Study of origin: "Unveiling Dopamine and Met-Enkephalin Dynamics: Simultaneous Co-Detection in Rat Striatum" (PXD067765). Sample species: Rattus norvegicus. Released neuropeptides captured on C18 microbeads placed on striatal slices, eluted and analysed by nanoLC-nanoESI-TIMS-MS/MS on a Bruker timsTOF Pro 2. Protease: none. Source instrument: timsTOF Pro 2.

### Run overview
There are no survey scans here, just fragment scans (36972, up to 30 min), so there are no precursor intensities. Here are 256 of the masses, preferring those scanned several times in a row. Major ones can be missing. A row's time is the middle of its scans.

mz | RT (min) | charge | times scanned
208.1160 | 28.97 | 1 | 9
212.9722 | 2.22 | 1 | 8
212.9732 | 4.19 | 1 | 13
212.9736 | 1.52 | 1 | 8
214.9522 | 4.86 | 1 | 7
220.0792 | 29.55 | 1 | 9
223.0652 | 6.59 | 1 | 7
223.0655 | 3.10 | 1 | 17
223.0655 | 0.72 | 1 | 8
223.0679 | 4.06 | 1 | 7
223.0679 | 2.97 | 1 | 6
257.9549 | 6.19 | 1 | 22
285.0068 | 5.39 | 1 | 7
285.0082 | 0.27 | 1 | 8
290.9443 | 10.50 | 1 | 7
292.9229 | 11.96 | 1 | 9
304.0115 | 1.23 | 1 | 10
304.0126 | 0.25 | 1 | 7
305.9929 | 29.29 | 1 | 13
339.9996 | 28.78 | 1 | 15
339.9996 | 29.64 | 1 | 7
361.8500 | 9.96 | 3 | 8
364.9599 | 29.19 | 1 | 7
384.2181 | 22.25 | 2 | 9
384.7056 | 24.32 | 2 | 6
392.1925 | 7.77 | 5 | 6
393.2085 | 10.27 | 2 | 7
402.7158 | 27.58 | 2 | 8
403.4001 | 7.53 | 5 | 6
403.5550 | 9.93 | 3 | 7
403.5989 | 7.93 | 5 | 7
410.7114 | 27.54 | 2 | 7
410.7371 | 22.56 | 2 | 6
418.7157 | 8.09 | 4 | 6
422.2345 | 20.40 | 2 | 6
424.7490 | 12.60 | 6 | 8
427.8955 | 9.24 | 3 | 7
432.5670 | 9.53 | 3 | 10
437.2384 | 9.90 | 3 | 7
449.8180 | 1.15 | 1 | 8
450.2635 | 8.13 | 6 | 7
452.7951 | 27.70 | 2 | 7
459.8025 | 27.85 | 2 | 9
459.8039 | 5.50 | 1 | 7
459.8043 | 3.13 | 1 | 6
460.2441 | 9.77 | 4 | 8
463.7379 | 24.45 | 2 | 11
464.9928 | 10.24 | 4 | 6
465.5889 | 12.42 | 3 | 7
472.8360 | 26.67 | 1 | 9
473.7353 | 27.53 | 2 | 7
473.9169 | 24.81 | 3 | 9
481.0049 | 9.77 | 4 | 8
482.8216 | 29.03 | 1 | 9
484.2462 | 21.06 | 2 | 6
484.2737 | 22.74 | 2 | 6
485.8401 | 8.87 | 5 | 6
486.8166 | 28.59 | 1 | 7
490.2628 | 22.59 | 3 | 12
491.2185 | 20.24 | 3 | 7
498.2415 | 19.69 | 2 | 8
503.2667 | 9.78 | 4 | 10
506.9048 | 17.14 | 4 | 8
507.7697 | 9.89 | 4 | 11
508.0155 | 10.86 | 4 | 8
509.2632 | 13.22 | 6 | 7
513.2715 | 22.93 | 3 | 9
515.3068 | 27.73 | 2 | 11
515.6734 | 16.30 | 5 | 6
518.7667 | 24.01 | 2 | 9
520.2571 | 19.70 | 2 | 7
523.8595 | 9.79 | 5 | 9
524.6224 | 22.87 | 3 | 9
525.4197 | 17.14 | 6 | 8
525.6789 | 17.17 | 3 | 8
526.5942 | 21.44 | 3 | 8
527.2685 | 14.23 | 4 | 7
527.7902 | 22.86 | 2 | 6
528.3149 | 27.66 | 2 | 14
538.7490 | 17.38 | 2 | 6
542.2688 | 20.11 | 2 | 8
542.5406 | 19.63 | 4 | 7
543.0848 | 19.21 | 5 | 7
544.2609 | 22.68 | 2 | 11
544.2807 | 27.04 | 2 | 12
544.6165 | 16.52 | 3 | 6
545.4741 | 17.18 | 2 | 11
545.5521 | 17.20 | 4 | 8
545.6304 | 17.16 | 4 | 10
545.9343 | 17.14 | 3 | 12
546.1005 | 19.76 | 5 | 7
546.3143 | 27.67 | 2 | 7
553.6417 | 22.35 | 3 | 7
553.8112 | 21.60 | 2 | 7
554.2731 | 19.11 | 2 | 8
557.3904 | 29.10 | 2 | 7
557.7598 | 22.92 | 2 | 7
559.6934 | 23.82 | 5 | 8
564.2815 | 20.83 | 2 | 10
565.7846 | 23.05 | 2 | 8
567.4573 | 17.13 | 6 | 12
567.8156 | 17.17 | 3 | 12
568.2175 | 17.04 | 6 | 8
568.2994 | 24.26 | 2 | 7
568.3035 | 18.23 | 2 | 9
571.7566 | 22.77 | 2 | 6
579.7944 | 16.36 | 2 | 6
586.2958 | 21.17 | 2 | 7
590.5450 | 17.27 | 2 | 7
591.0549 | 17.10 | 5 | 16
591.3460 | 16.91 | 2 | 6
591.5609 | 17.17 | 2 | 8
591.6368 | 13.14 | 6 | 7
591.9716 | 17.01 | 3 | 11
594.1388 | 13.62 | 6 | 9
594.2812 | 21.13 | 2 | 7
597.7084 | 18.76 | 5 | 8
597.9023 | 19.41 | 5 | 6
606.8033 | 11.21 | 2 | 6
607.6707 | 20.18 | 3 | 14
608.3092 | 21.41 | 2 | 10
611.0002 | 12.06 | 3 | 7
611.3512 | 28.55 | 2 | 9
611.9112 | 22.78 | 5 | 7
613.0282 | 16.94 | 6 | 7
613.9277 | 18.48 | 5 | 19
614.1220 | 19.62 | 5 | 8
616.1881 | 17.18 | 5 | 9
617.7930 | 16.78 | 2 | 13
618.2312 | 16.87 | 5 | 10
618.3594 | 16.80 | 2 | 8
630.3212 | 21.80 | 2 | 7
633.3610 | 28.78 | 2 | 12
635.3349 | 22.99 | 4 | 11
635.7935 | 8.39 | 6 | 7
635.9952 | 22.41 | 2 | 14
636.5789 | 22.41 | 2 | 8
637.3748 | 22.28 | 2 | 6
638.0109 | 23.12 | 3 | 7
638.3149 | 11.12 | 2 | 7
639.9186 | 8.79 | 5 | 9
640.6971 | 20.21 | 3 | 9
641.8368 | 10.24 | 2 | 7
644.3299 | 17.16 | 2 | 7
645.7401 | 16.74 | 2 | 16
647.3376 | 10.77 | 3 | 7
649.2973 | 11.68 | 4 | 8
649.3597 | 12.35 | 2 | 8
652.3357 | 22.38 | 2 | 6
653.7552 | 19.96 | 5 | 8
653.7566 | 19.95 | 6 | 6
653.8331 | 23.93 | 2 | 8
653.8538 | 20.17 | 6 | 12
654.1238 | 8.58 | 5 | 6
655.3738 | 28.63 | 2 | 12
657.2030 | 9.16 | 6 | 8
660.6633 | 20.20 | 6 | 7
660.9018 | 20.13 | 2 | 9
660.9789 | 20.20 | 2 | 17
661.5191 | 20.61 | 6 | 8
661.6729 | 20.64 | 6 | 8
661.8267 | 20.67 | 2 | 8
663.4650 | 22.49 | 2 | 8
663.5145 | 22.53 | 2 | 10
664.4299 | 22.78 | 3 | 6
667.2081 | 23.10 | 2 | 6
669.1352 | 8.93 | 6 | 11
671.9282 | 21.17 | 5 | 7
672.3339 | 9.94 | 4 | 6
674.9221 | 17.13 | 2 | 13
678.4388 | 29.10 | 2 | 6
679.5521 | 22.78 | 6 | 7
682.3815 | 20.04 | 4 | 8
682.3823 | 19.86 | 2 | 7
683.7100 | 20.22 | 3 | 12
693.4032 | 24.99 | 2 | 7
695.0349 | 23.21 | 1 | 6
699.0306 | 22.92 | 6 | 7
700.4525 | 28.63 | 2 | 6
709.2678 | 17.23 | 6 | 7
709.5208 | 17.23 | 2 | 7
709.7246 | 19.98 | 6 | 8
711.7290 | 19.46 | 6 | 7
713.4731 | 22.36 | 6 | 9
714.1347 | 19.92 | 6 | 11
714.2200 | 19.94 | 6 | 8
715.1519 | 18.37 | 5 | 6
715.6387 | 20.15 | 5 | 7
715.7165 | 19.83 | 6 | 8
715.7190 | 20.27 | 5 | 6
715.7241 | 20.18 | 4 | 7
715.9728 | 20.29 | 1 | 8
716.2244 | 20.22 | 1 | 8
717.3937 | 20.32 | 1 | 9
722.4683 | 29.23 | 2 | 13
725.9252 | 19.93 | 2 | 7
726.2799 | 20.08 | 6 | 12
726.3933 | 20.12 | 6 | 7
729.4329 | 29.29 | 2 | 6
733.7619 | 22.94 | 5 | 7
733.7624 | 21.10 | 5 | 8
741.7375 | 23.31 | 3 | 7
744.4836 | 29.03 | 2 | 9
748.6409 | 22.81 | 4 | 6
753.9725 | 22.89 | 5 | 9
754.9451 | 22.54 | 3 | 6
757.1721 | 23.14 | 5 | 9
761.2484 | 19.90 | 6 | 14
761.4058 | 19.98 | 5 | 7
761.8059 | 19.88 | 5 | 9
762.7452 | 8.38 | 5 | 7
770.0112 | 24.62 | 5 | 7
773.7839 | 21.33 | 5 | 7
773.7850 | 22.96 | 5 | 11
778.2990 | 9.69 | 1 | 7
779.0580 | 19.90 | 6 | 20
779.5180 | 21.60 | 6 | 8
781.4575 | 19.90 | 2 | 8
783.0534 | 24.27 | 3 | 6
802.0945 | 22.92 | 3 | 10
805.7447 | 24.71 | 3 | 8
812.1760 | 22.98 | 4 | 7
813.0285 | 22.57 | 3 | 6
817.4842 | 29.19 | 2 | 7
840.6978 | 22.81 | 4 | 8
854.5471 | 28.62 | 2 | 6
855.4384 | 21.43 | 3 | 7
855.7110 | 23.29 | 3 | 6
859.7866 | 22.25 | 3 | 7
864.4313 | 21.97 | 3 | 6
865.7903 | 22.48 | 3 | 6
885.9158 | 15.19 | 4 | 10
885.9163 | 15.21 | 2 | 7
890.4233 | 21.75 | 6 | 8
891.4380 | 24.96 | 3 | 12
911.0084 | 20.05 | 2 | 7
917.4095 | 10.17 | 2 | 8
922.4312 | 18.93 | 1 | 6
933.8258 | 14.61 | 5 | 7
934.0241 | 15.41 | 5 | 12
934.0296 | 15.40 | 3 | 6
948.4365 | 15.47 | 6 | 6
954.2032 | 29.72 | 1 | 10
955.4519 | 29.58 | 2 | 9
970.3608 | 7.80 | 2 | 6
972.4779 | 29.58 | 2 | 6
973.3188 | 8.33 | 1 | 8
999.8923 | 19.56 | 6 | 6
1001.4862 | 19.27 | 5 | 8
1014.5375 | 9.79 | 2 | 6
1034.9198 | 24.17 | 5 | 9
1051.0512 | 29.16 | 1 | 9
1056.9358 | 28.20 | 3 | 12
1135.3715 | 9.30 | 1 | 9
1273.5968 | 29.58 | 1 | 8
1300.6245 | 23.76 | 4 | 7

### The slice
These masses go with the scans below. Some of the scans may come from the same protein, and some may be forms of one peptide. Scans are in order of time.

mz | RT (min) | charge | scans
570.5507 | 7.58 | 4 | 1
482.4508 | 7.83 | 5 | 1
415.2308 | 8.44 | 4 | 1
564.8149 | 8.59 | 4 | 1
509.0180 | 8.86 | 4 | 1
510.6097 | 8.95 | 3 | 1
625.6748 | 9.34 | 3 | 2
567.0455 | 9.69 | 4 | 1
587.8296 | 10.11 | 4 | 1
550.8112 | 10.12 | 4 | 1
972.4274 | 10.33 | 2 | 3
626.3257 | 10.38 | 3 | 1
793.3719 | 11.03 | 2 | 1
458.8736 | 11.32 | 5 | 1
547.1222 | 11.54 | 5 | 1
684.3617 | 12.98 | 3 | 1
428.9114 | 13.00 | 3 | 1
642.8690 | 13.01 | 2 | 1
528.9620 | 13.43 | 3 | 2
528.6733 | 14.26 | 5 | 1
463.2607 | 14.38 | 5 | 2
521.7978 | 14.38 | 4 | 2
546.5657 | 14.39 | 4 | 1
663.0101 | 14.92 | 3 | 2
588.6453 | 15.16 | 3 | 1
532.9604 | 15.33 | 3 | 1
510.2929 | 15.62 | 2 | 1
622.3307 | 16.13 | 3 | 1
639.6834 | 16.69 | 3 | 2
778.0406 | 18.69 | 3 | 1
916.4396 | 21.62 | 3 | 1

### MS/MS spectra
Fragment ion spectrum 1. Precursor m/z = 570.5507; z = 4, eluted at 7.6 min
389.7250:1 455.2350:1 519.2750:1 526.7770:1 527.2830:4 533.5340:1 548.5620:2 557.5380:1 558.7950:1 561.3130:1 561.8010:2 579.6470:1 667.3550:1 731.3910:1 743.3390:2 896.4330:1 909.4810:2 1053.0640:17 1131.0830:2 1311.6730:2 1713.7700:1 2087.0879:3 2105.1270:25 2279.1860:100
Best match: SSPGKREKDKEKDKEKRFS
ID confidence: 0.60
Fragment matches: prec+ at 2279.1860, y17+ at 2105.1270, y17++ at 1053.0640, y17-H2O+ at 2087.0879, y7+ at 909.4810, y7++ at 455.2350, internal-EKRF at 561.3130, y8++ at 519.2750, y18+++ at 731.3910

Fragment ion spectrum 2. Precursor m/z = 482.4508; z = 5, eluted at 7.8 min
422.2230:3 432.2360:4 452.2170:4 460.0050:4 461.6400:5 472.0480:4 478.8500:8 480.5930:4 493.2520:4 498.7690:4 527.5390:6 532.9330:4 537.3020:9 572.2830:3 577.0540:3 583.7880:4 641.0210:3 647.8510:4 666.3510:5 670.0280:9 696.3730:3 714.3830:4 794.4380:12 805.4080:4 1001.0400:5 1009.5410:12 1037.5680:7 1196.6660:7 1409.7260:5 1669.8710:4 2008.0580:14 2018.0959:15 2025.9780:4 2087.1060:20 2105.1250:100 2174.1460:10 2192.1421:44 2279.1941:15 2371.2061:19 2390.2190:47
Best match: ESSPGKREKDKEKDKEKRFS
ID confidence: 0.99
Fragment matches: y17+ at 2105.1250, y18+ at 2192.1421, y17-H2O+ at 2087.1060, y19+ at 2279.1941, y16+ at 2008.0580, y6+ at 794.4380, y18-H2O+ at 2174.1460, y16+++ at 670.0280, y4+ at 537.3020, prec-H2O^5 at 478.8500, y8+ at 1037.5680, y11+ at 1409.7260, y5+ at 666.3510, y10+++ at 432.2360, y10++ at 647.8510, y11-H2O++ at 696.3730

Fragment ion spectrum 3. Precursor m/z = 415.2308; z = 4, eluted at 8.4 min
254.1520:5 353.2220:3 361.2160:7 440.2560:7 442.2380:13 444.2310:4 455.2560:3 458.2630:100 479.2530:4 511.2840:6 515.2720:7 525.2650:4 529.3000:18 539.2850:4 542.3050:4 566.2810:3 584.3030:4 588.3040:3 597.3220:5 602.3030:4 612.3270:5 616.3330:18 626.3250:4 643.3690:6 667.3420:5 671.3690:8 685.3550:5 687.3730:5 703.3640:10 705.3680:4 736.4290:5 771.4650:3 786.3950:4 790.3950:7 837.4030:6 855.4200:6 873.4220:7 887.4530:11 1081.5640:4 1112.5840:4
Best match: KKPTSTKPSSSAPRVS
ID confidence: 0.99
Fragment matches: y4+ at 458.2630, y5+ at 529.3000, y6+ at 616.3330, y9+ at 887.4530, y7+ at 703.3640, y4-H2O+ at 440.2560, y8+ at 790.3950, y3+ at 361.2160, internal-PTSTK at 515.2720, b6+ at 643.3690, y5-H2O+ at 511.2840, y7-H2O+ at 685.3550, internal-PTSTKP at 612.3270, b11-NH3+ at 1112.5840, y9++ at 444.2310, y12++ at 602.3030, internal-PRV at 353.2220, b7+ at 771.4650

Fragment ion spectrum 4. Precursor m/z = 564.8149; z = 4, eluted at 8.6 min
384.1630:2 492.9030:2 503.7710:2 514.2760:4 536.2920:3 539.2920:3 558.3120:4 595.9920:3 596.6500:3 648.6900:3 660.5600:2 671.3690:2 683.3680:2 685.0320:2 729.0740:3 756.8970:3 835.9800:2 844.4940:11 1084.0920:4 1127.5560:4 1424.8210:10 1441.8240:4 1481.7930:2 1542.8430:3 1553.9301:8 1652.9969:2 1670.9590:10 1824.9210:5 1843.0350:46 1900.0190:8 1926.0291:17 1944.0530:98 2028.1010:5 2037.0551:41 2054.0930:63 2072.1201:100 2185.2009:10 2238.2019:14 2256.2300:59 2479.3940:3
Best match: ALQTGDKTPKRSEKRRQSLG
ID confidence: 0.99
Fragment matches: y18+ at 2072.1201, y17+ at 1944.0530, y18-H2O+ at 2054.0930, prec+ at 2256.2300, y16+ at 1843.0350, y17-H2O+ at 1926.0291, y7+ at 844.4940, y19+ at 2185.2009, y14+ at 1670.9590, y12-NH3+ at 1424.8210, b14+++ at 514.2760, y19-H2O++ at 1084.0920, y12+ at 1441.8240, y15+++ at 595.9920, y13+ at 1542.8430, y17+++ at 648.6900, y19+++ at 729.0740, y14-H2O+ at 1652.9969, y14++ at 835.9800

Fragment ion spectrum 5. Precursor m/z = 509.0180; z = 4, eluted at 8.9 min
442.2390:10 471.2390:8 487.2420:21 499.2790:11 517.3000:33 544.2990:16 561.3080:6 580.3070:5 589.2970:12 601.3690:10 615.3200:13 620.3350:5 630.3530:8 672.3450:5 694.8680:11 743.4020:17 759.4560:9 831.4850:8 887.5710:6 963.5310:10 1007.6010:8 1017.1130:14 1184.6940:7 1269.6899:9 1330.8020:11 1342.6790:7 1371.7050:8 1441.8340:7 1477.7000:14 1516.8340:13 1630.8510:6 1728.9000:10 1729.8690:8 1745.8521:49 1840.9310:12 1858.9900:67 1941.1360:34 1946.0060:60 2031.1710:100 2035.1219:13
Best match: SSLDNKEKEKDNKGTRLA
ID confidence: 0.99
Fragment matches: y16+ at 1858.9900, y17+ at 1946.0060, y15+ at 1745.8521, y5+ at 517.3000, y14+++ at 544.2990, y13+ at 1516.8340, y16-H2O+ at 1840.9310, y5-H2O+ at 499.2790, y12++ at 694.8680, b17-H2O++ at 963.5310, y15-NH3+ at 1728.9000, y7+ at 759.4560, y11++ at 630.3530, y12-NH3+ at 1371.7050, y14+ at 1630.8510, b10++ at 580.3070, y16+++ at 620.3350

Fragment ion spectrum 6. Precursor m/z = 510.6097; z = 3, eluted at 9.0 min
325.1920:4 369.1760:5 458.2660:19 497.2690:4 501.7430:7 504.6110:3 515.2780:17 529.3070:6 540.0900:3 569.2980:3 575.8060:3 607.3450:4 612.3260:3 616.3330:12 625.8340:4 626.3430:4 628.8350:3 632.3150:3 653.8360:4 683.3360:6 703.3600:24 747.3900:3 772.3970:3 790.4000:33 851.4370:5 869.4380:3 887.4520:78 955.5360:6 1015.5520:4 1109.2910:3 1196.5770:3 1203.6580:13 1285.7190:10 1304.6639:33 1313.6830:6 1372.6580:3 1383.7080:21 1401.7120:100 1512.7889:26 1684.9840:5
Relative to scan 3, the neutral mass is about 128.09 Da lighter. Shared peaks include scan 3's y4+, y5+, y6+, y7+, y8+ and y9+. Shifted by that mass: that scan's b6+ to 515.2780 (b5+ here).
Best match: KPTSTKPSSSAPRVS
ID confidence: 0.99
Fragment matches: y14+ at 1401.7120, y9+ at 887.4520, y13+ at 1304.6639, y8+ at 790.4000, y7+ at 703.3600, y14-H2O+ at 1383.7080, y4+ at 458.2660, b5+ at 515.2780, y12+ at 1203.6580, y6+ at 616.3330, y5+ at 529.3070, internal-APR at 325.1920, b5-H2O+ at 497.2690, y10+ at 1015.5520, b6-NH3+ at 626.3430, prec-H2O+++ at 504.6110, y9-H2O+ at 869.4380, y8-H2O+ at 772.3970, internal-PTSTKP at 612.3260

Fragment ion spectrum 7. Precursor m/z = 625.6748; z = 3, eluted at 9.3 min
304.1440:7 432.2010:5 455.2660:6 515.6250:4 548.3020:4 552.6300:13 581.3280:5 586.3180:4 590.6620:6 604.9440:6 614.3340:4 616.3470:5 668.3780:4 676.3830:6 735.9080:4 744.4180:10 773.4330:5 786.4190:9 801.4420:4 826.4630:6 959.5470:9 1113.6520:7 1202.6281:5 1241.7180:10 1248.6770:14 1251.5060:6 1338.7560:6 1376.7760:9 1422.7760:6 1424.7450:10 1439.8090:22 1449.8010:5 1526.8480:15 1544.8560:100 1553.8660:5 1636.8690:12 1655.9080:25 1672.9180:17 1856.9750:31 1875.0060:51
Best match: TTQPAKTSTSKAKIQPTS
ID confidence: 0.99
Fragment matches: y15+ at 1544.8560, prec+ at 1875.0060, y16-NH3+ at 1655.9080, y16+ at 1672.9180, y15-H2O+ at 1526.8480, y12+ at 1248.6770, y7+ at 744.4180, y13+ at 1376.7760, b15++ at 786.4190, y9+ at 959.5470, y3+ at 304.1440, b16-NH3++ at 826.4630, b12+ at 1202.6281, b15-H2O+ at 1553.8660, y4+ at 432.2010, y15+++ at 515.6250, internal-PAKTST at 586.3180

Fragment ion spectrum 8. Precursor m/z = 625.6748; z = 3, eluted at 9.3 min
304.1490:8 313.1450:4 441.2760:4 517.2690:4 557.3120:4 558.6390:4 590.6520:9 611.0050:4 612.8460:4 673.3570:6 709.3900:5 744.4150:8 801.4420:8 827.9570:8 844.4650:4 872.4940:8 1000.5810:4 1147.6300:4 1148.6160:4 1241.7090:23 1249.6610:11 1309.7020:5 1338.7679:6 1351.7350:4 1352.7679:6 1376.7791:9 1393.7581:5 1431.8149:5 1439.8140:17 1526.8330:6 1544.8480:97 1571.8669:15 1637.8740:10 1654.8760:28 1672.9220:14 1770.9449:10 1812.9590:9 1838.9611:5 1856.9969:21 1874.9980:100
The same precursor as scan 7 and at about the same time. Shared peaks include scan 7's y3+, y7+, y13+, y15+ and y16+.
Best match: TTQPAKTSTSKAKIQPTS
ID confidence: 0.90
Fragment matches: prec+ at 1874.9980, y15+ at 1544.8480, y16-H2O+ at 1654.8760, b15+ at 1571.8669, y16+ at 1672.9220, y13+ at 1376.7791, y7+ at 744.4150, y8+ at 872.4940, y16-H2O++ at 827.9570, y3+ at 304.1490, y15-H2O+ at 1526.8330, b3-H2O+ at 313.1450, b11-H2O++ at 557.3120, internal-AKIQ at 441.2760, y11+ at 1147.6300, y11+ iso1 at 1148.6160

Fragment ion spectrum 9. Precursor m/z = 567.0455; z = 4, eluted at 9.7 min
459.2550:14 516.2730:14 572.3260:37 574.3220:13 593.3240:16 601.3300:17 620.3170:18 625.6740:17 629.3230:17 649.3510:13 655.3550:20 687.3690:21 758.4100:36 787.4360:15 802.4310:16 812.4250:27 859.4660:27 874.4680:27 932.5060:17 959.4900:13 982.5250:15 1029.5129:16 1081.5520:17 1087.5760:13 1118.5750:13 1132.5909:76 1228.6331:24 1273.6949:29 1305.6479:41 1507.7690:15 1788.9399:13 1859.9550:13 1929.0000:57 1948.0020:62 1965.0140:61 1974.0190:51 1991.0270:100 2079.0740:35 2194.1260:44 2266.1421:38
Best match: ADLSRSKTTSASSVKRNTTPTG
ID confidence: 0.90
Fragment matches: y19-H2O+ at 1948.0020, b19-H2O+ at 1974.0190, y21+ at 2194.1260, y13+ at 1305.6479, b7+ at 758.4100, y20+ at 2079.0740, b8+ at 859.4660, y8+ at 874.4680, b14-H2O++ at 687.3690, b10-H2O+ at 1029.5129, y15+ at 1507.7690, b11+ at 1118.5750, y11++ at 574.3220

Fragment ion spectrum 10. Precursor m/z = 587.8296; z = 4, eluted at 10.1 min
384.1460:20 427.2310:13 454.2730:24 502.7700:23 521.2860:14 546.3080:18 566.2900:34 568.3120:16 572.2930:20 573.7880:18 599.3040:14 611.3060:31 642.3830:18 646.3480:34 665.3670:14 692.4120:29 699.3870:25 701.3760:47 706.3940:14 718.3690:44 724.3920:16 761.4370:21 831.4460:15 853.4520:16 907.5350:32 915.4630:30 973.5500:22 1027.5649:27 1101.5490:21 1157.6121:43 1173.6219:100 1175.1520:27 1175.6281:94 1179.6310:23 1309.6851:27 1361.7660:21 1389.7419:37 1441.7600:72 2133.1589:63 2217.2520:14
Best match: SKANIKHKPGGGDVKIESQKLN
ID confidence: 0.90
Fragment matches: y10+ at 1173.6219, b12+ at 1175.6281, y14+ at 1441.7600, y20+ at 2133.1589, y6+ at 718.3690, b12-H2O+ at 1157.6121, b14+ at 1389.7419, b8+ at 907.5350, b18-NH3++ at 915.4630, b8++ at 454.2730, b7-H2O+ at 761.4370, y5-NH3+ at 572.2930, internal-PGGGD at 384.1460, b6+ at 642.3830, y7+ at 831.4460, y9-NH3++ at 521.2860

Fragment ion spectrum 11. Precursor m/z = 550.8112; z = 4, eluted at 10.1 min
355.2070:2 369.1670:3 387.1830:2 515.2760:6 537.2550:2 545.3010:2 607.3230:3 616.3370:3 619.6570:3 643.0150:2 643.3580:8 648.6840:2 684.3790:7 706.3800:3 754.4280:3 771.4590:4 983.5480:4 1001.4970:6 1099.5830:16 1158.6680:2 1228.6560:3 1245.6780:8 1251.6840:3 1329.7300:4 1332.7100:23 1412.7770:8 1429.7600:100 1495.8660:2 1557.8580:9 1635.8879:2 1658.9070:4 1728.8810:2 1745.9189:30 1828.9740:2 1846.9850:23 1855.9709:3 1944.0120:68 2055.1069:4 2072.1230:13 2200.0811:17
Relative to scan 3, the neutral mass is about 542.32 Da heavier. Recurring here: that scan's b6+ and b7+. Moved by the same mass: that scan's y6+ to 1158.6680 (y11+ here), y7+ to 1245.6780 (y12+ here), y8+ to 1332.7100 (y13+ here), y9+ to 1429.7600 (y14+ here).
Best match: KKPTSTKPSSSAPRVSRLATT
ID confidence: 0.99
Fragment matches: y14+ at 1429.7600, y19+ at 1944.0120, y17+ at 1745.9189, y13+ at 1332.7100, y18+ at 1846.9850, y20+ at 2072.1230, y15+ at 1557.8580, b6+ at 643.3580, y12+ at 1245.6780, internal-PTSTK at 515.2760, y20-NH3+ at 2055.1069, b7+ at 771.4590, y16+ at 1658.9070, y9-NH3+ at 983.5480, y14-H2O++ at 706.3800, b7-NH3+ at 754.4280, y18+++ at 616.3370, y12-NH3+ at 1228.6560, y17-NH3+ at 1728.8810, y18-H2O+ at 1828.9740, y11+ at 1158.6680, y19+++ at 648.6840, internal-PTST at 387.1830

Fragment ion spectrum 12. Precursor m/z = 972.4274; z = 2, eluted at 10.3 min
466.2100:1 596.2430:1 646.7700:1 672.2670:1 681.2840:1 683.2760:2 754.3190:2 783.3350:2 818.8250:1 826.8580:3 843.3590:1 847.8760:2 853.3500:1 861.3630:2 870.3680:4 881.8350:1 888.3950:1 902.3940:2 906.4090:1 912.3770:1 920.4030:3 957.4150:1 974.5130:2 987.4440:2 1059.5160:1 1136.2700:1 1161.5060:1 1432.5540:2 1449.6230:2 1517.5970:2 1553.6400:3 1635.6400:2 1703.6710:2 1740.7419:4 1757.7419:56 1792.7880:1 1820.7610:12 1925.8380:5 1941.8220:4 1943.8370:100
Best match: VPGQKNM(ox)ESSSETSSSVSS
ID confidence: 0.55
Competing matches: SVPGQKNM(ox)ESSSETSSSVS [0.35]
Different peptides fit this precursor.
Fragment matches, assuming the first: prec+ at 1943.8370, b18-H2O+ at 1820.7610, y9+ at 870.3680, b16++ at 826.8580, b16-NH3+ at 1635.6400, y8+ at 783.3350, b9+ at 987.4440, y5+ at 466.2100, b11+ at 1161.5060, y10+ at 957.4150

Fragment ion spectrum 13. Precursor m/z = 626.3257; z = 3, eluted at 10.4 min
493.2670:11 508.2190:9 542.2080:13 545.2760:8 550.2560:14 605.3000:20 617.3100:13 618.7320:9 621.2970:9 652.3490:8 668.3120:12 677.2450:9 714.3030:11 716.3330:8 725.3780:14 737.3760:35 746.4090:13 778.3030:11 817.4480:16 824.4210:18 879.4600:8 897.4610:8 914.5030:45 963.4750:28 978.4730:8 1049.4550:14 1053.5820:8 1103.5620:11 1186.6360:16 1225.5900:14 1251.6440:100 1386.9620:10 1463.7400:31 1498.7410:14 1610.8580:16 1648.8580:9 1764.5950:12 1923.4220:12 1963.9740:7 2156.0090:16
Best match: KTPSPPEPEPAGTAQKNK
ID confidence: 0.90
Fragment matches: y12-H2O+ at 1251.6440, y9+ at 914.5030, b7+ at 737.3760, y14+ at 1463.7400, b9+ at 963.4750, y16++ at 824.4210, y8+ at 817.4480, internal-PPEPE at 550.2560, y7+ at 746.4090, b5-H2O+ at 493.2670, y9-NH3+ at 897.4610

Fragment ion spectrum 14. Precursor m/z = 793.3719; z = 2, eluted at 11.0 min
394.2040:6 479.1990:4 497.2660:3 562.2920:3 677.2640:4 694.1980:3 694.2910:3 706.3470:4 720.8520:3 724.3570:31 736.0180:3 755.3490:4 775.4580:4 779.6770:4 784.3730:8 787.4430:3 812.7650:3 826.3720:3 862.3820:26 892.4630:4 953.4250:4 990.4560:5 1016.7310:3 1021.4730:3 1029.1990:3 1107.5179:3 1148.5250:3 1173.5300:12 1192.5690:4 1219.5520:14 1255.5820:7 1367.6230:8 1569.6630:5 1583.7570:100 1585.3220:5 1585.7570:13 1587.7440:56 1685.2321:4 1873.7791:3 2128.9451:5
Best match: TTQPPAQPASQGSGSTA
ID confidence: 0.90
Fragment matches: b7+ at 724.3570, y10+ at 862.3820, prec-H2O++ at 784.3730, y14+ at 1255.5820, internal-QPPA at 394.2040, y11+ at 990.4560, y6+ at 479.1990, y8-NH3+ at 677.2640, b9+ at 892.4630, b7-H2O+ at 706.3470, y8+ at 694.2910, b11+ at 1107.5179, internal-PPAQPA at 562.2920

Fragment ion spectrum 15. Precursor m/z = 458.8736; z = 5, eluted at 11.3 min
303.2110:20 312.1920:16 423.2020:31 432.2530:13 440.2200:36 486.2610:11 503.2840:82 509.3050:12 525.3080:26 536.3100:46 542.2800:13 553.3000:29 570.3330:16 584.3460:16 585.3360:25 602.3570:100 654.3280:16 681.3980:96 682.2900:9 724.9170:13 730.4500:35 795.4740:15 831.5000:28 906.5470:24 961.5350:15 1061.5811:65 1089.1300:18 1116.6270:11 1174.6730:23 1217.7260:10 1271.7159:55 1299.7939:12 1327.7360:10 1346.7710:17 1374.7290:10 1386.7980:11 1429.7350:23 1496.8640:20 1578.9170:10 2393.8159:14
Best match: LPARDLKPKPITETKVAEKR
ID confidence: 0.99
Fragment matches: y5+ at 602.3570, internal-PARDLK at 681.3980, y4+ at 503.2840, y9+ at 1061.5811, y11+ at 1271.7159, internal-PARD at 440.2200, y6+ at 730.4500, b5+ at 553.3000, y7+ at 831.5000, a5+ at 525.3080, y5-NH3+ at 585.3360, y10+ at 1174.6730, y2+ at 303.2110, y13+ at 1496.8640, y19++ at 1089.1300, internal-PIT at 312.1920, y5-H2O+ at 584.3460, internal-PITET at 542.2800, y3+ at 432.2530, y4-NH3+ at 486.2610

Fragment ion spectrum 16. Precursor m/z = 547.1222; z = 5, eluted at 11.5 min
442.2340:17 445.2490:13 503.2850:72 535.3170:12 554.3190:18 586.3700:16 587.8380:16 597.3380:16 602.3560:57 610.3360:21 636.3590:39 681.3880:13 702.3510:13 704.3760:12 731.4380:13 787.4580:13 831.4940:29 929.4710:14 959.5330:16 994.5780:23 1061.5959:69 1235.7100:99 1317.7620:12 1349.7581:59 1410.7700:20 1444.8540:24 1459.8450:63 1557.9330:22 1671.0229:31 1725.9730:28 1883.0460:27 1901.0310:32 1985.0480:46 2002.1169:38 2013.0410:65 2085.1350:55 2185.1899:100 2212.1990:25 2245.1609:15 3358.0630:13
Against scan 15, the neutral mass is about 441.24 Da heavier. Recurring here: that scan's y4+, y5+, y7+ and y9+.
Best match: RPSTLPARDLKPKPITETKVAEKR
ID confidence: 0.90
Fragment matches: b11+ at 1235.7100, y4+ at 503.2850, y9+ at 1061.5959, y5+ at 602.3560, b18-NH3+ at 1985.0480, y11++ at 636.3590, b18+ at 2002.1169, b17+ at 1901.0310, b15+ at 1671.0229, y7+ at 831.4940, b17-H2O+ at 1883.0460, b20-NH3+ at 2212.1990, b14+ at 1557.9330, b10++ at 554.3190, b4+ at 442.2340, y10++ at 587.8380, internal-PARDLK at 681.3880

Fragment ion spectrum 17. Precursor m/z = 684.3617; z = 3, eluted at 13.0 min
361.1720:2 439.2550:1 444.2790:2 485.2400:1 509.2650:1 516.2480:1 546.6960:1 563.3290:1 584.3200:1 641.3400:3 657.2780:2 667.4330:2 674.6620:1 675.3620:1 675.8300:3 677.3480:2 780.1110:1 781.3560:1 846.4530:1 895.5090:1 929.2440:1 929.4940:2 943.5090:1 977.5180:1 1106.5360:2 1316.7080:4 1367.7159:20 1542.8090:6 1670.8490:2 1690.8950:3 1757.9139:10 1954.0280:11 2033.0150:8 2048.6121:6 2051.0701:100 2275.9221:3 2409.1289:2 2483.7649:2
Best match: PPVSQPEGSIVLRSKDGRE
ID confidence: 0.90
Fragment matches: prec+ at 2051.0701, y18+ at 1954.0280, y16+ at 1757.9139, y14+ at 1542.8090, y12+ at 1316.7080, b16+ at 1690.8950, y3+ at 361.1720, y15+ at 1670.8490, y18++ at 977.5180, b5+ at 509.2650, y8-NH3+ at 943.5090

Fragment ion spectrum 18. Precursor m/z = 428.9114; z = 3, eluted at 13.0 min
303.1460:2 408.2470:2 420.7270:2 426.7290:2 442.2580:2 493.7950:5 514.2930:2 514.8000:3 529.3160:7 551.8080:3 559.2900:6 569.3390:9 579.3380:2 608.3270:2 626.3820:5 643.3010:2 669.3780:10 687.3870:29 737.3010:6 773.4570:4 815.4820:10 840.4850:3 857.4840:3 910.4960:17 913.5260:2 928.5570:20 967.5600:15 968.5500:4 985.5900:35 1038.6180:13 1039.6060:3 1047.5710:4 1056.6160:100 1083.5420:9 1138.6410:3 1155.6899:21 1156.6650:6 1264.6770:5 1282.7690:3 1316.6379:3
Best match: (ac)-SVAGLKKQFHK
ID confidence: 0.99
Fragment matches: y9+ at 1056.6160, y8+ at 985.5900, y5+ at 687.3870, y10+ at 1155.6899, y7+ at 928.5570, y6+ at 815.4820, y4+ at 559.2900, y8-NH3+ at 968.5500, y9-NH3+ at 1039.6060, b10+ at 1138.6410, y6++ at 408.2470

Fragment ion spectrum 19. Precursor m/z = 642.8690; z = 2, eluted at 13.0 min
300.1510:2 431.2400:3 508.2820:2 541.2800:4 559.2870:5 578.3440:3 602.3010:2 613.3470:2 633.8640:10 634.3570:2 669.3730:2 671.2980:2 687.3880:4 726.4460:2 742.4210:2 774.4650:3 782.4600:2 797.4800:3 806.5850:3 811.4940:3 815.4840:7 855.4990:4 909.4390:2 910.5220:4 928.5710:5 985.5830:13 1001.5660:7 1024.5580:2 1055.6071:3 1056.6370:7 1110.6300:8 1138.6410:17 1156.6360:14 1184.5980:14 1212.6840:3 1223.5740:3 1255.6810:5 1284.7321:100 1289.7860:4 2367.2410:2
The same neutral mass as scan 18, at another charge and at about the same time. Recurring here: that scan's b10+, y4+, y5+, y6+, y7+, y8+ and y9+.
Best match: (ac)-SVAGLKKQFHK
ID confidence: 0.99
Fragment matches: prec+ at 1284.7321, b10+ at 1138.6410, y8+ at 985.5830, prec-H2O++ at 633.8640, a10+ at 1110.6300, y6+ at 815.4840, y9+ at 1056.6370, b9+ at 1001.5660, y4+ at 559.2870, y7+ at 928.5710, y5+ at 687.3880, y4-H2O+ at 541.2800, y10++ at 578.3440, y3+ at 431.2400, b3+ at 300.1510, prec-NH3++ at 634.3570, b7+ at 726.4460

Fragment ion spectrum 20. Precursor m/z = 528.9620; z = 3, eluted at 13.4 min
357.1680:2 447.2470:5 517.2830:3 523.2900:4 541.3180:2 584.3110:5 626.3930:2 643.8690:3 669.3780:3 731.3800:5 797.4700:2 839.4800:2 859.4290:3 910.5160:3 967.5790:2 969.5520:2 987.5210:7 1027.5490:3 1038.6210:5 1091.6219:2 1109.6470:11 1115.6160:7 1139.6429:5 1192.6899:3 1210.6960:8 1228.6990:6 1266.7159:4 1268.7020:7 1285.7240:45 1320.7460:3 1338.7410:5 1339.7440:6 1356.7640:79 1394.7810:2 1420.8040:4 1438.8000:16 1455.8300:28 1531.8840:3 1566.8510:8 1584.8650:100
Compared with scan 19, this peptide measures about 300.14 Da heavier. Moved by the same mass: scan 19's b10+ to 1438.8000 (b13+ here), y3+ to 731.3800 (y6+ here), y4+ to 859.4290 (y7+ here), y5+ to 987.5210 (y8+ here), y6+ to 1115.6160 (y9+ here).
Best match: (ac)-SVAGLKKQFHKATQ
ID confidence: 0.99
Fragment matches: prec+ at 1584.8650, y12+ at 1356.7640, y11+ at 1285.7240, y13+ at 1455.8300, b13+ at 1438.8000, y10-H2O+ at 1210.6960, y11-NH3+ at 1268.7020, y9+ at 1115.6160, y8+ at 987.5210, y10+ at 1228.6990, y12-NH3+ at 1339.7440, y12-H2O+ at 1338.7410, y5+ at 584.3110, y6+ at 731.3800, y4+ at 447.2470, b13-H2O+ at 1420.8040, prec-NH3+++ at 523.2900, b11+ at 1266.7159, b12-NH3+ at 1320.7460, y7+ at 859.4290, b12++ at 669.3780, b4+ at 357.1680

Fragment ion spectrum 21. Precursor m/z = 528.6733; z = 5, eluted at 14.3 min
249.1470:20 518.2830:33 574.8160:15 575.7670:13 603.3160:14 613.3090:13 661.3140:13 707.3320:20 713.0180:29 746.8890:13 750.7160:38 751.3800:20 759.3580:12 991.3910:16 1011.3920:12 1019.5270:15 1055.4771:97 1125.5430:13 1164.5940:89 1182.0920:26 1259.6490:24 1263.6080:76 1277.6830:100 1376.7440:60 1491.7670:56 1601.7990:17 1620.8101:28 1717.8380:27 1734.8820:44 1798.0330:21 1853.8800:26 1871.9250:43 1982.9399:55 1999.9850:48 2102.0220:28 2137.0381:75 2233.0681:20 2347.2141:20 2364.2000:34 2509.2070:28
Best match: IYLIHQHNEDVLEYKRRNGLE
ID confidence: 0.99
Fragment matches: y10+ at 1277.6830, y9+ at 1164.5940, b10+ at 1263.6080, y17+ at 2137.0381, y11+ at 1376.7440, y12+ at 1491.7670, y16-NH3+ at 1982.9399, y16+ at 1999.9850, y14+ at 1734.8820, y15+ at 1871.9250, y18+++ at 750.7160, y8++ at 518.2830, y17+++ at 713.0180, y13+ at 1620.8101, y20-NH3+ at 2509.2070, y14-NH3+ at 1717.8380, y19++ at 1182.0920, y15-H2O+ at 1853.8800, y10-H2O+ at 1259.6490, y18-NH3+ at 2233.0681, b8+ at 1019.5270, y18++ at 1125.5430

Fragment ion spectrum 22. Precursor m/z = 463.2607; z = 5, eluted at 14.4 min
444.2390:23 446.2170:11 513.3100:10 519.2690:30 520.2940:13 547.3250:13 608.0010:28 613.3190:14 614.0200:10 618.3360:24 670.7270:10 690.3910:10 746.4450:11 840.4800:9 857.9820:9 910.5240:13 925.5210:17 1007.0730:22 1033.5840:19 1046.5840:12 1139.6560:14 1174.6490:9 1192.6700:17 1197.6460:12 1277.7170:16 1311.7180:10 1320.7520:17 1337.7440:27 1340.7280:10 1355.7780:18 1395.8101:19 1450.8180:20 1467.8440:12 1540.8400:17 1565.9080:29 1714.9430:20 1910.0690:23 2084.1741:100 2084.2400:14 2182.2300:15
Relative to scan 20, the neutral mass is about 727.40 Da heavier. Shifted by that mass: that scan's y4+ to 1174.6490 (y11+ here), y5+ to 1311.7180 (y12+ here), y8+ to 1714.9430 (y15+ here), y12+ to 2084.1741 (y19+ here).
Best match: (ac)-SVAGLKKQFHKATQKVSEKVG
ID confidence: 0.99
Fragment matches: y19+ at 2084.1741, y5+ at 519.2690, b12+ at 1337.7440, y6+ at 618.3360, internal-KVSE at 444.2390, y18++ at 1007.0730, y15+ at 1714.9430, y19-H2O++ at 1033.5840, b12-NH3+ at 1320.7520, y10+ at 1046.5840, y7+ at 746.4450, y12+ at 1311.7180, b18+++ at 670.7270, y15++ at 857.9820, y11+ at 1174.6490

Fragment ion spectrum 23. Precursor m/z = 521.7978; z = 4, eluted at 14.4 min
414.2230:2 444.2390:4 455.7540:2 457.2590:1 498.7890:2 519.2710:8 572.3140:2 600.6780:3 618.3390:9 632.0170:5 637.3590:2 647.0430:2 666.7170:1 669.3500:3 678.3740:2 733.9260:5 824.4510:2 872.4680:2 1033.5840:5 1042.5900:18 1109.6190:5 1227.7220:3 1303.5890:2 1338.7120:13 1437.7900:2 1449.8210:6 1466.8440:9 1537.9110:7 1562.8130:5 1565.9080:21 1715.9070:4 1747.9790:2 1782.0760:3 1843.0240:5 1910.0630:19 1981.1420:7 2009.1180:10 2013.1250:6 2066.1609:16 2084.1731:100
Relative to scan 22, this peptide measures about 228.11 Da lighter. Shared peaks include that scan's y5+ and y6+. Shifted by that mass: that scan's b12+ to 1109.6190 (b10+ here).
Best match: AGLKKQFHKATQKVSEKVG
ID confidence: 0.99
Fragment matches: prec+ at 2084.1731, b14+ at 1565.9080, b17+ at 1910.0630, prec++ at 1042.5900, b12+ at 1338.7120, b18+ at 2009.1180, y6+ at 618.3390, b13+ at 1466.8440, y5+ at 519.2710, a18+ at 1981.1420, a14+ at 1537.9110, b13-NH3+ at 1449.8210, y18+ at 2013.1250, b13++ at 733.9260, y16+ at 1843.0240, b10+ at 1109.6190, internal-KVSE at 444.2390, b17+++ at 637.3590, y4-H2O+ at 414.2230, b8++ at 455.7540, y15+++ at 572.3140

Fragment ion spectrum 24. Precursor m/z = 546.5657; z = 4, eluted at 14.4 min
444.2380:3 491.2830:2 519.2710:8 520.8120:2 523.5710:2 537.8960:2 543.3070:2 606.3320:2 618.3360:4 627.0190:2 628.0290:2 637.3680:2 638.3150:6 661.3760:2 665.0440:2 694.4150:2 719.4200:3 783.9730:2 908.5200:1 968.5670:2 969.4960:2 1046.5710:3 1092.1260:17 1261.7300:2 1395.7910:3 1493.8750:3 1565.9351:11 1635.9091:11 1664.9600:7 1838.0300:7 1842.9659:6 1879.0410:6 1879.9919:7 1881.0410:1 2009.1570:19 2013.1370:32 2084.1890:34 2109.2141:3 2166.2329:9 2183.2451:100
Relative to scan 23, the neutral mass is about 99.07 Da heavier. Shared peaks include that scan's y5+, y6+ and y18+. Shifted by that mass: that scan's b13+ to 1565.9351 (b14+ here), b14+ to 1664.9600 (b15+ here), b17+ to 2009.1570 (b18+ here).
Best match: VAGLKKQFHKATQKVSEKVG
ID confidence: 0.90
Fragment matches: prec+ at 2183.2451, y19+ at 2084.1890, y18+ at 2013.1370, b18+ at 2009.1570, prec++ at 1092.1260, b14+ at 1565.9351, y5+ at 519.2710, b15+ at 1664.9600, y6+ at 618.3360, b13++ at 719.4200, y10+ at 1046.5710, internal-KVSE at 444.2380, b17+ at 1881.0410

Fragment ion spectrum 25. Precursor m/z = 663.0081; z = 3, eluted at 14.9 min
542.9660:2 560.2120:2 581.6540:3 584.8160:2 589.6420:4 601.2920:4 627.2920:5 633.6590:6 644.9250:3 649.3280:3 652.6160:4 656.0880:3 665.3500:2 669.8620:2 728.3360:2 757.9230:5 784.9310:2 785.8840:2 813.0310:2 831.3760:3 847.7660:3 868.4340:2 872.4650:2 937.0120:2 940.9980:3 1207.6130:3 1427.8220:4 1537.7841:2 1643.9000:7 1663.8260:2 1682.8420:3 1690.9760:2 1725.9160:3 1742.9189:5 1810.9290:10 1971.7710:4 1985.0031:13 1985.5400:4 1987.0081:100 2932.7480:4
Best match: DEVESLIKRHEAFQKSA
ID confidence: 0.90
Fragment matches: prec+ at 1987.0081, b15+ at 1810.9290, y14+ at 1643.9000, y15+ at 1742.9189, y13++ at 757.9230, y12+ at 1427.8220, y15-NH3+ at 1725.9160, b14+ at 1682.8420, b10+ at 1207.6130, y15+++ at 581.6540, y11-NH3++ at 649.3280, b16-NH3++ at 940.9980, b13-NH3+ at 1537.7841, b5+ at 560.2120

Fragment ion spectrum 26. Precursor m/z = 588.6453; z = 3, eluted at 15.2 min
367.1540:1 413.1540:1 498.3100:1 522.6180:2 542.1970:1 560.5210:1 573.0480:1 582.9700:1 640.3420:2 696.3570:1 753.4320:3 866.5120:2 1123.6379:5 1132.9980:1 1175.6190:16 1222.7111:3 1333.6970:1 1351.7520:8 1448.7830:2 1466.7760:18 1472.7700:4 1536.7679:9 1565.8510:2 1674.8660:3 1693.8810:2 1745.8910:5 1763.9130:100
Best match: (pyro)-QSVDEVEKLIKRHEA
ID confidence: 0.99
Fragment matches: prec+ at 1763.9130, y12+ at 1466.7760, y11+ at 1351.7520, y9+ at 1123.6379, b14+ at 1674.8660, y10+ at 1222.7111, y6+ at 753.4320, y12-H2O+ at 1448.7830, y7+ at 866.5120, y13+++ at 522.6180, y13+ at 1565.8510, y5+ at 640.3420, b5+ at 542.1970, b4+ at 413.1540, prec-NH3+++ at 582.9700, b12-NH3++ at 696.3570

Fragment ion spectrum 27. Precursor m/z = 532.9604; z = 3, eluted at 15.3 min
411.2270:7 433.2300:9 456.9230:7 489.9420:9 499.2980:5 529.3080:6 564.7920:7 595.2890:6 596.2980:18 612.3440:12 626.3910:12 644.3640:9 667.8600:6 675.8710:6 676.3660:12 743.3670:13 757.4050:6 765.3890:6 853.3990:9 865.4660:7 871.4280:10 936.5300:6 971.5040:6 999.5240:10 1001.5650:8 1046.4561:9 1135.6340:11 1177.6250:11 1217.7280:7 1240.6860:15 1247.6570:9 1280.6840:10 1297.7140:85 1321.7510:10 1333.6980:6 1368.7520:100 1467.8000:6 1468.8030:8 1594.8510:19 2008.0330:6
Best match: (ac)-SVAGLKKQFYKASQ
ID confidence: 0.99
Fragment matches: y12+ at 1368.7520, y11+ at 1297.7140, y5+ at 596.2980, y10+ at 1240.6860, y6+ at 743.3670, y10-NH3++ at 612.3440, y12-NH3++ at 676.3660, y11-NH3+ at 1280.6840, y7+ at 871.4280, y8+ at 999.5240, y13+++ at 489.9420, y7-H2O+ at 853.3990, y4+ at 433.2300, b9+ at 1001.5650, y13+ iso1 at 1468.8030, y12+++ at 456.9230, y12-H2O++ at 675.8710, y13+ at 1467.8000

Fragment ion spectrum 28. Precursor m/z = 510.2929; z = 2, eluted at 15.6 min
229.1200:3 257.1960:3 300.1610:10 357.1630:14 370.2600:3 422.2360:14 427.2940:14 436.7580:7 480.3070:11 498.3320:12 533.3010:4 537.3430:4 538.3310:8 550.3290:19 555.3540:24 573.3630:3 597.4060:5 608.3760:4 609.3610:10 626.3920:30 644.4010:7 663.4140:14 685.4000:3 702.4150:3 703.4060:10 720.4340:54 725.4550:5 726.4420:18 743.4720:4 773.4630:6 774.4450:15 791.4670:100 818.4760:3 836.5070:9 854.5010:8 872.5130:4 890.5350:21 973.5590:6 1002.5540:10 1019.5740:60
Compared with scan 18, the neutral mass is about 265.14 Da lighter. Moved by the same mass: that scan's y5+ to 422.2360 (y3+ here), y6+ to 550.3290 (y4+ here), y7+ to 663.4140 (y5+ here), y8+ to 720.4340 (y6+ here), y9+ to 791.4670 (y7+ here).
Best match: (ac)-SVAGLKKQF
ID confidence: 0.99
Fragment matches: y7+ at 791.4670, prec+ at 1019.5740, y6+ at 720.4340, y8+ at 890.5350, y4+ at 550.3290, b7+ at 726.4420, y7-NH3+ at 774.4450, y5+ at 663.4140, y3+ at 422.2360, internal-GLKK at 427.2940, internal-LKKQ at 498.3320, y6-NH3+ at 703.4060, b8+ at 854.5010, y4-NH3+ at 533.3010, internal-KK at 257.1960, b2+ at 229.1200

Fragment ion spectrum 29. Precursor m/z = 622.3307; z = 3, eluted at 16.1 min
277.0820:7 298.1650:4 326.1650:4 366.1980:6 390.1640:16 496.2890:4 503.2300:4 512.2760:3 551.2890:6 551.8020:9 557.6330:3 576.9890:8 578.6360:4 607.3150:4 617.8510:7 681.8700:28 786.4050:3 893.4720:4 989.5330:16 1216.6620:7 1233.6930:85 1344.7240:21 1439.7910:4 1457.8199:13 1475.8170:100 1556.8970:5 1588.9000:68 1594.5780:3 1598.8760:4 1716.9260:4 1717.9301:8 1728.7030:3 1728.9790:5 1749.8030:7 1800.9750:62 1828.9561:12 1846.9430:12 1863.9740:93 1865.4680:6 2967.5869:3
Best match: M(ox)ELLEPLNERKHNLL
ID confidence: 0.99
Fragment matches: y12+ at 1475.8170, y10+ at 1233.6930, y13+ at 1588.9000, y11++ at 681.8700, y11-H2O+ at 1344.7240, b3+ at 390.1640, y14+ at 1717.9301, y10-NH3+ at 1216.6620, b2+ at 277.0820, b3-CH4SO+ at 326.1650

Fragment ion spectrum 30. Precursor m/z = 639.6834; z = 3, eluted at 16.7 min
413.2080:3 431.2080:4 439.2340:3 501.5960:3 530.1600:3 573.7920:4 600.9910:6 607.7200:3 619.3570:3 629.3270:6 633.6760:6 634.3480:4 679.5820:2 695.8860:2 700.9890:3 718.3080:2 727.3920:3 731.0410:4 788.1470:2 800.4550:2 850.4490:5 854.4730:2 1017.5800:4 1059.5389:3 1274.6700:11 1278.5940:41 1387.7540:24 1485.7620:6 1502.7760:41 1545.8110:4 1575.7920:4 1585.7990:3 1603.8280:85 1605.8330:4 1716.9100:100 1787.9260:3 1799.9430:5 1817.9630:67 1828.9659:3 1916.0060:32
Best match: VTLTDLQEAEKTIGRSR
ID confidence: 0.99
Fragment matches: y15+ at 1716.9100, y14+ at 1603.8280, y16+ at 1817.9630, y13+ at 1502.7760, y12+ at 1387.7540, y11+ at 1274.6700, y11-NH3++ at 629.3270, y13-NH3+ at 1485.7620, prec-H2O+++ at 633.6760, y15-NH3++ at 850.4490, y16-H2O+ at 1799.9430, y9+ at 1017.5800, internal-TLTD at 431.2080, y14-H2O+ at 1585.7990

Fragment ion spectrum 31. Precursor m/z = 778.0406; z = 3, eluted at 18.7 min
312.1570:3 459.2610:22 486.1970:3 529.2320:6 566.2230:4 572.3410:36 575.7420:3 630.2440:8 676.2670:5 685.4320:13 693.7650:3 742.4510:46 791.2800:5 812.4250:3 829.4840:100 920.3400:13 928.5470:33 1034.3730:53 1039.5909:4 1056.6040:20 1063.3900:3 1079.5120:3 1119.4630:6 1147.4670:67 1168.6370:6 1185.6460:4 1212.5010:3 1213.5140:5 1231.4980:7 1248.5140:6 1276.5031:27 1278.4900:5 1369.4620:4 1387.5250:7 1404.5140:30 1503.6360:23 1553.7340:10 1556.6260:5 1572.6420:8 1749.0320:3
Best match: RENEM(ox)DENLEQVSGIIGNLR
ID confidence: 0.99
Fragment matches: y8+ at 829.4840, b9+ at 1147.4670, b8+ at 1034.3730, y7+ at 742.4510, y5+ at 572.3410, y9+ at 928.5470, b10+ at 1276.5031, b12+ at 1503.6360, y4+ at 459.2610, y10+ at 1056.6040, y6+ at 685.4320, b7+ at 920.3400, b13-H2O+ at 1572.6420, b10-NH3++ at 630.2440, b11-NH3+ at 1387.5250, b4+ at 529.2320, y11-NH3+ at 1168.6370, a10+ at 1248.5140, a9+ at 1119.4630, b5+ at 676.2670, b6+ at 791.2800, b10-CH4SO+ iso1 at 1213.5140, y11+ at 1185.6460, y10-NH3+ at 1039.5909, b11-H2O++ at 693.7650, b10-CH4SO+ at 1212.5010, b19++ at 1079.5120

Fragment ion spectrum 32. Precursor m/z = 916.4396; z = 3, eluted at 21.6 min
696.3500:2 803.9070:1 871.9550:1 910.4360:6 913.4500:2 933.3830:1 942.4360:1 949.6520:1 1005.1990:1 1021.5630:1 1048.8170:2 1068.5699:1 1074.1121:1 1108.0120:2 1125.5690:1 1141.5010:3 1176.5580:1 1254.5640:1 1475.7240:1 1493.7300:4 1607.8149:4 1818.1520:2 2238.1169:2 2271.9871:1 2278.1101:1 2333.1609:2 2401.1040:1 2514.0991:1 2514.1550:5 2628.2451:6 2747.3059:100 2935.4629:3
Best match: ADLDKWLHGLESQIQSDDYGKDLT
ID confidence: 0.90
Fragment matches: prec+ at 2747.3059, prec-H2O+++ at 910.4360, b23+ at 2628.2451, b13+ at 1493.7300, y10+ at 1141.5010, y6+ at 696.3500, b19++ at 1108.0120, y20+ at 2333.1609, y11+ at 1254.5640, b14++ at 803.9070, b20+ at 2271.9871, b13-H2O+ at 1475.7240

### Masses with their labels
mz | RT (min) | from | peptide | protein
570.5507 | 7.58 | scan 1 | SSPGKREKDKEKDKEKRFS (uncertain) | Sptbn1, if the peptide is right
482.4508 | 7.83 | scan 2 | ESSPGKREKDKEKDKEKRFS | Sptbn1
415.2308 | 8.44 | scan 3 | KKPTSTKPSSSAPRVS | Map4
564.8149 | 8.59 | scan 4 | ALQTGDKTPKRSEKRRQSLG | Bcas1
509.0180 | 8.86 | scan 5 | SSLDNKEKEKDNKGTRLA | Ppp1r12a
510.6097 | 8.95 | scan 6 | KPTSTKPSSSAPRVS | Map4
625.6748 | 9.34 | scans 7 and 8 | TTQPAKTSTSKAKIQPTS | Map4
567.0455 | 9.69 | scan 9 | ADLSRSKTTSASSVKRNTTPTG | Map4
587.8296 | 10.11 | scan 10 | SKANIKHKPGGGDVKIESQKLN | Map4
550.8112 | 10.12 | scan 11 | KKPTSTKPSSSAPRVSRLATT | Map4
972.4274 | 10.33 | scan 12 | VPGQKNM(ox)ESSSETSSSVSS (uncertain) | -
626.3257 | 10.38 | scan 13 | KTPSPPEPEPAGTAQKNK | Bcas1
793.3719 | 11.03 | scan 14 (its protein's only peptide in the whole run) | TTQPPAQPASQGSGSTA | Tsc22d1 (rests on one peptide)
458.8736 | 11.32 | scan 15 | LPARDLKPKPITETKVAEKR | Map4
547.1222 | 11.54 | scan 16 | RPSTLPARDLKPKPITETKVAEKR | Map4
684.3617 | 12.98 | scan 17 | PPVSQPEGSIVLRSKDGRE | Sptbn2
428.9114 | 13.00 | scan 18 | (ac)-SVAGLKKQFHK | Sh3gl2 (or a close relative)
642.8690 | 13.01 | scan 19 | (ac)-SVAGLKKQFHK | Sh3gl2 (or a close relative)
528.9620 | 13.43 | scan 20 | (ac)-SVAGLKKQFHKATQ | Sh3gl2
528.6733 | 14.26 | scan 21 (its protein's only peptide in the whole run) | IYLIHQHNEDVLEYKRRNGLE | Ndufc1 (rests on one peptide)
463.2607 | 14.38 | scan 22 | (ac)-SVAGLKKQFHKATQKVSEKVG | Sh3gl2
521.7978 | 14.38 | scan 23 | AGLKKQFHKATQKVSEKVG | Sh3gl2
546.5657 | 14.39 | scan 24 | VAGLKKQFHKATQKVSEKVG | Sh3gl2
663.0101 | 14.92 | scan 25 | DEVESLIKRHEAFQKSA | Sptbn2
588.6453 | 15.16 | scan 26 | (pyro)-QSVDEVEKLIKRHEA | Sptbn1
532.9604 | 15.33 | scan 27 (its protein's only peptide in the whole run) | (ac)-SVAGLKKQFYKASQ | Sh3gl1 (rests on one peptide)
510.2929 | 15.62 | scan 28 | (ac)-SVAGLKKQF | Sh3gl2 (or a close relative)
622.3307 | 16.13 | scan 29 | M(ox)ELLEPLNERKHNLL | Sptbn1
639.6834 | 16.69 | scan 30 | VTLTDLQEAEKTIGRSR | Ppp1r12a
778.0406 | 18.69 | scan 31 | RENEM(ox)DENLEQVSGIIGNLR | Snap25
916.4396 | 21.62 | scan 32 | ADLDKWLHGLESQIQSDDYGKDLT | Sptbn1

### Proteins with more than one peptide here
- Scans 2, 26, 29 and 32: 4 peptides of Spectrin beta chain (Sptbn1, A6JQC5). These scans cover residues 1390-1413, 1468-1482, 2047-2061 and 2338-2357 of its 2363 residues. Scan 1 may belong here too.
- Scans 3, 6, 7, 8, 9, 10, 11, 15 and 16: 8 peptides of Microtubule-associated protein 4 (Map4, Q5M7W5). These scans cover residues 678-695, 736-759, 830-851, 880-900 and 946-967 of its 1057 residues.
- Scans 4 and 13: 2 peptides of Breast carcinoma-amplified sequence 1 homolog (Bcas1, Q3ZB98). These scans cover residues 479-496 and 540-559 of its 589 residues.
- Scans 5 and 30: 2 peptides of Protein phosphatase 1 regulatory subunit 12A (Ppp1r12a, Q10728). These scans cover residues 478-495 and 700-716 of its 1032 residues.
- Scans 17 and 25: 2 peptides of Spectrin beta chain, non-erythrocytic 2 (Sptbn2, Q9QWN8). These scans cover residues 2046-2062 and 2356-2374 of its 2388 residues.
- Scans 18, 19, 20, 22, 23, 24 and 28: 6 peptides of Endophilin-A1 (Sh3gl2, O35179). These scans cover residues 2-22 of its 352 residues. 2 of the peptides could also come from a close relative.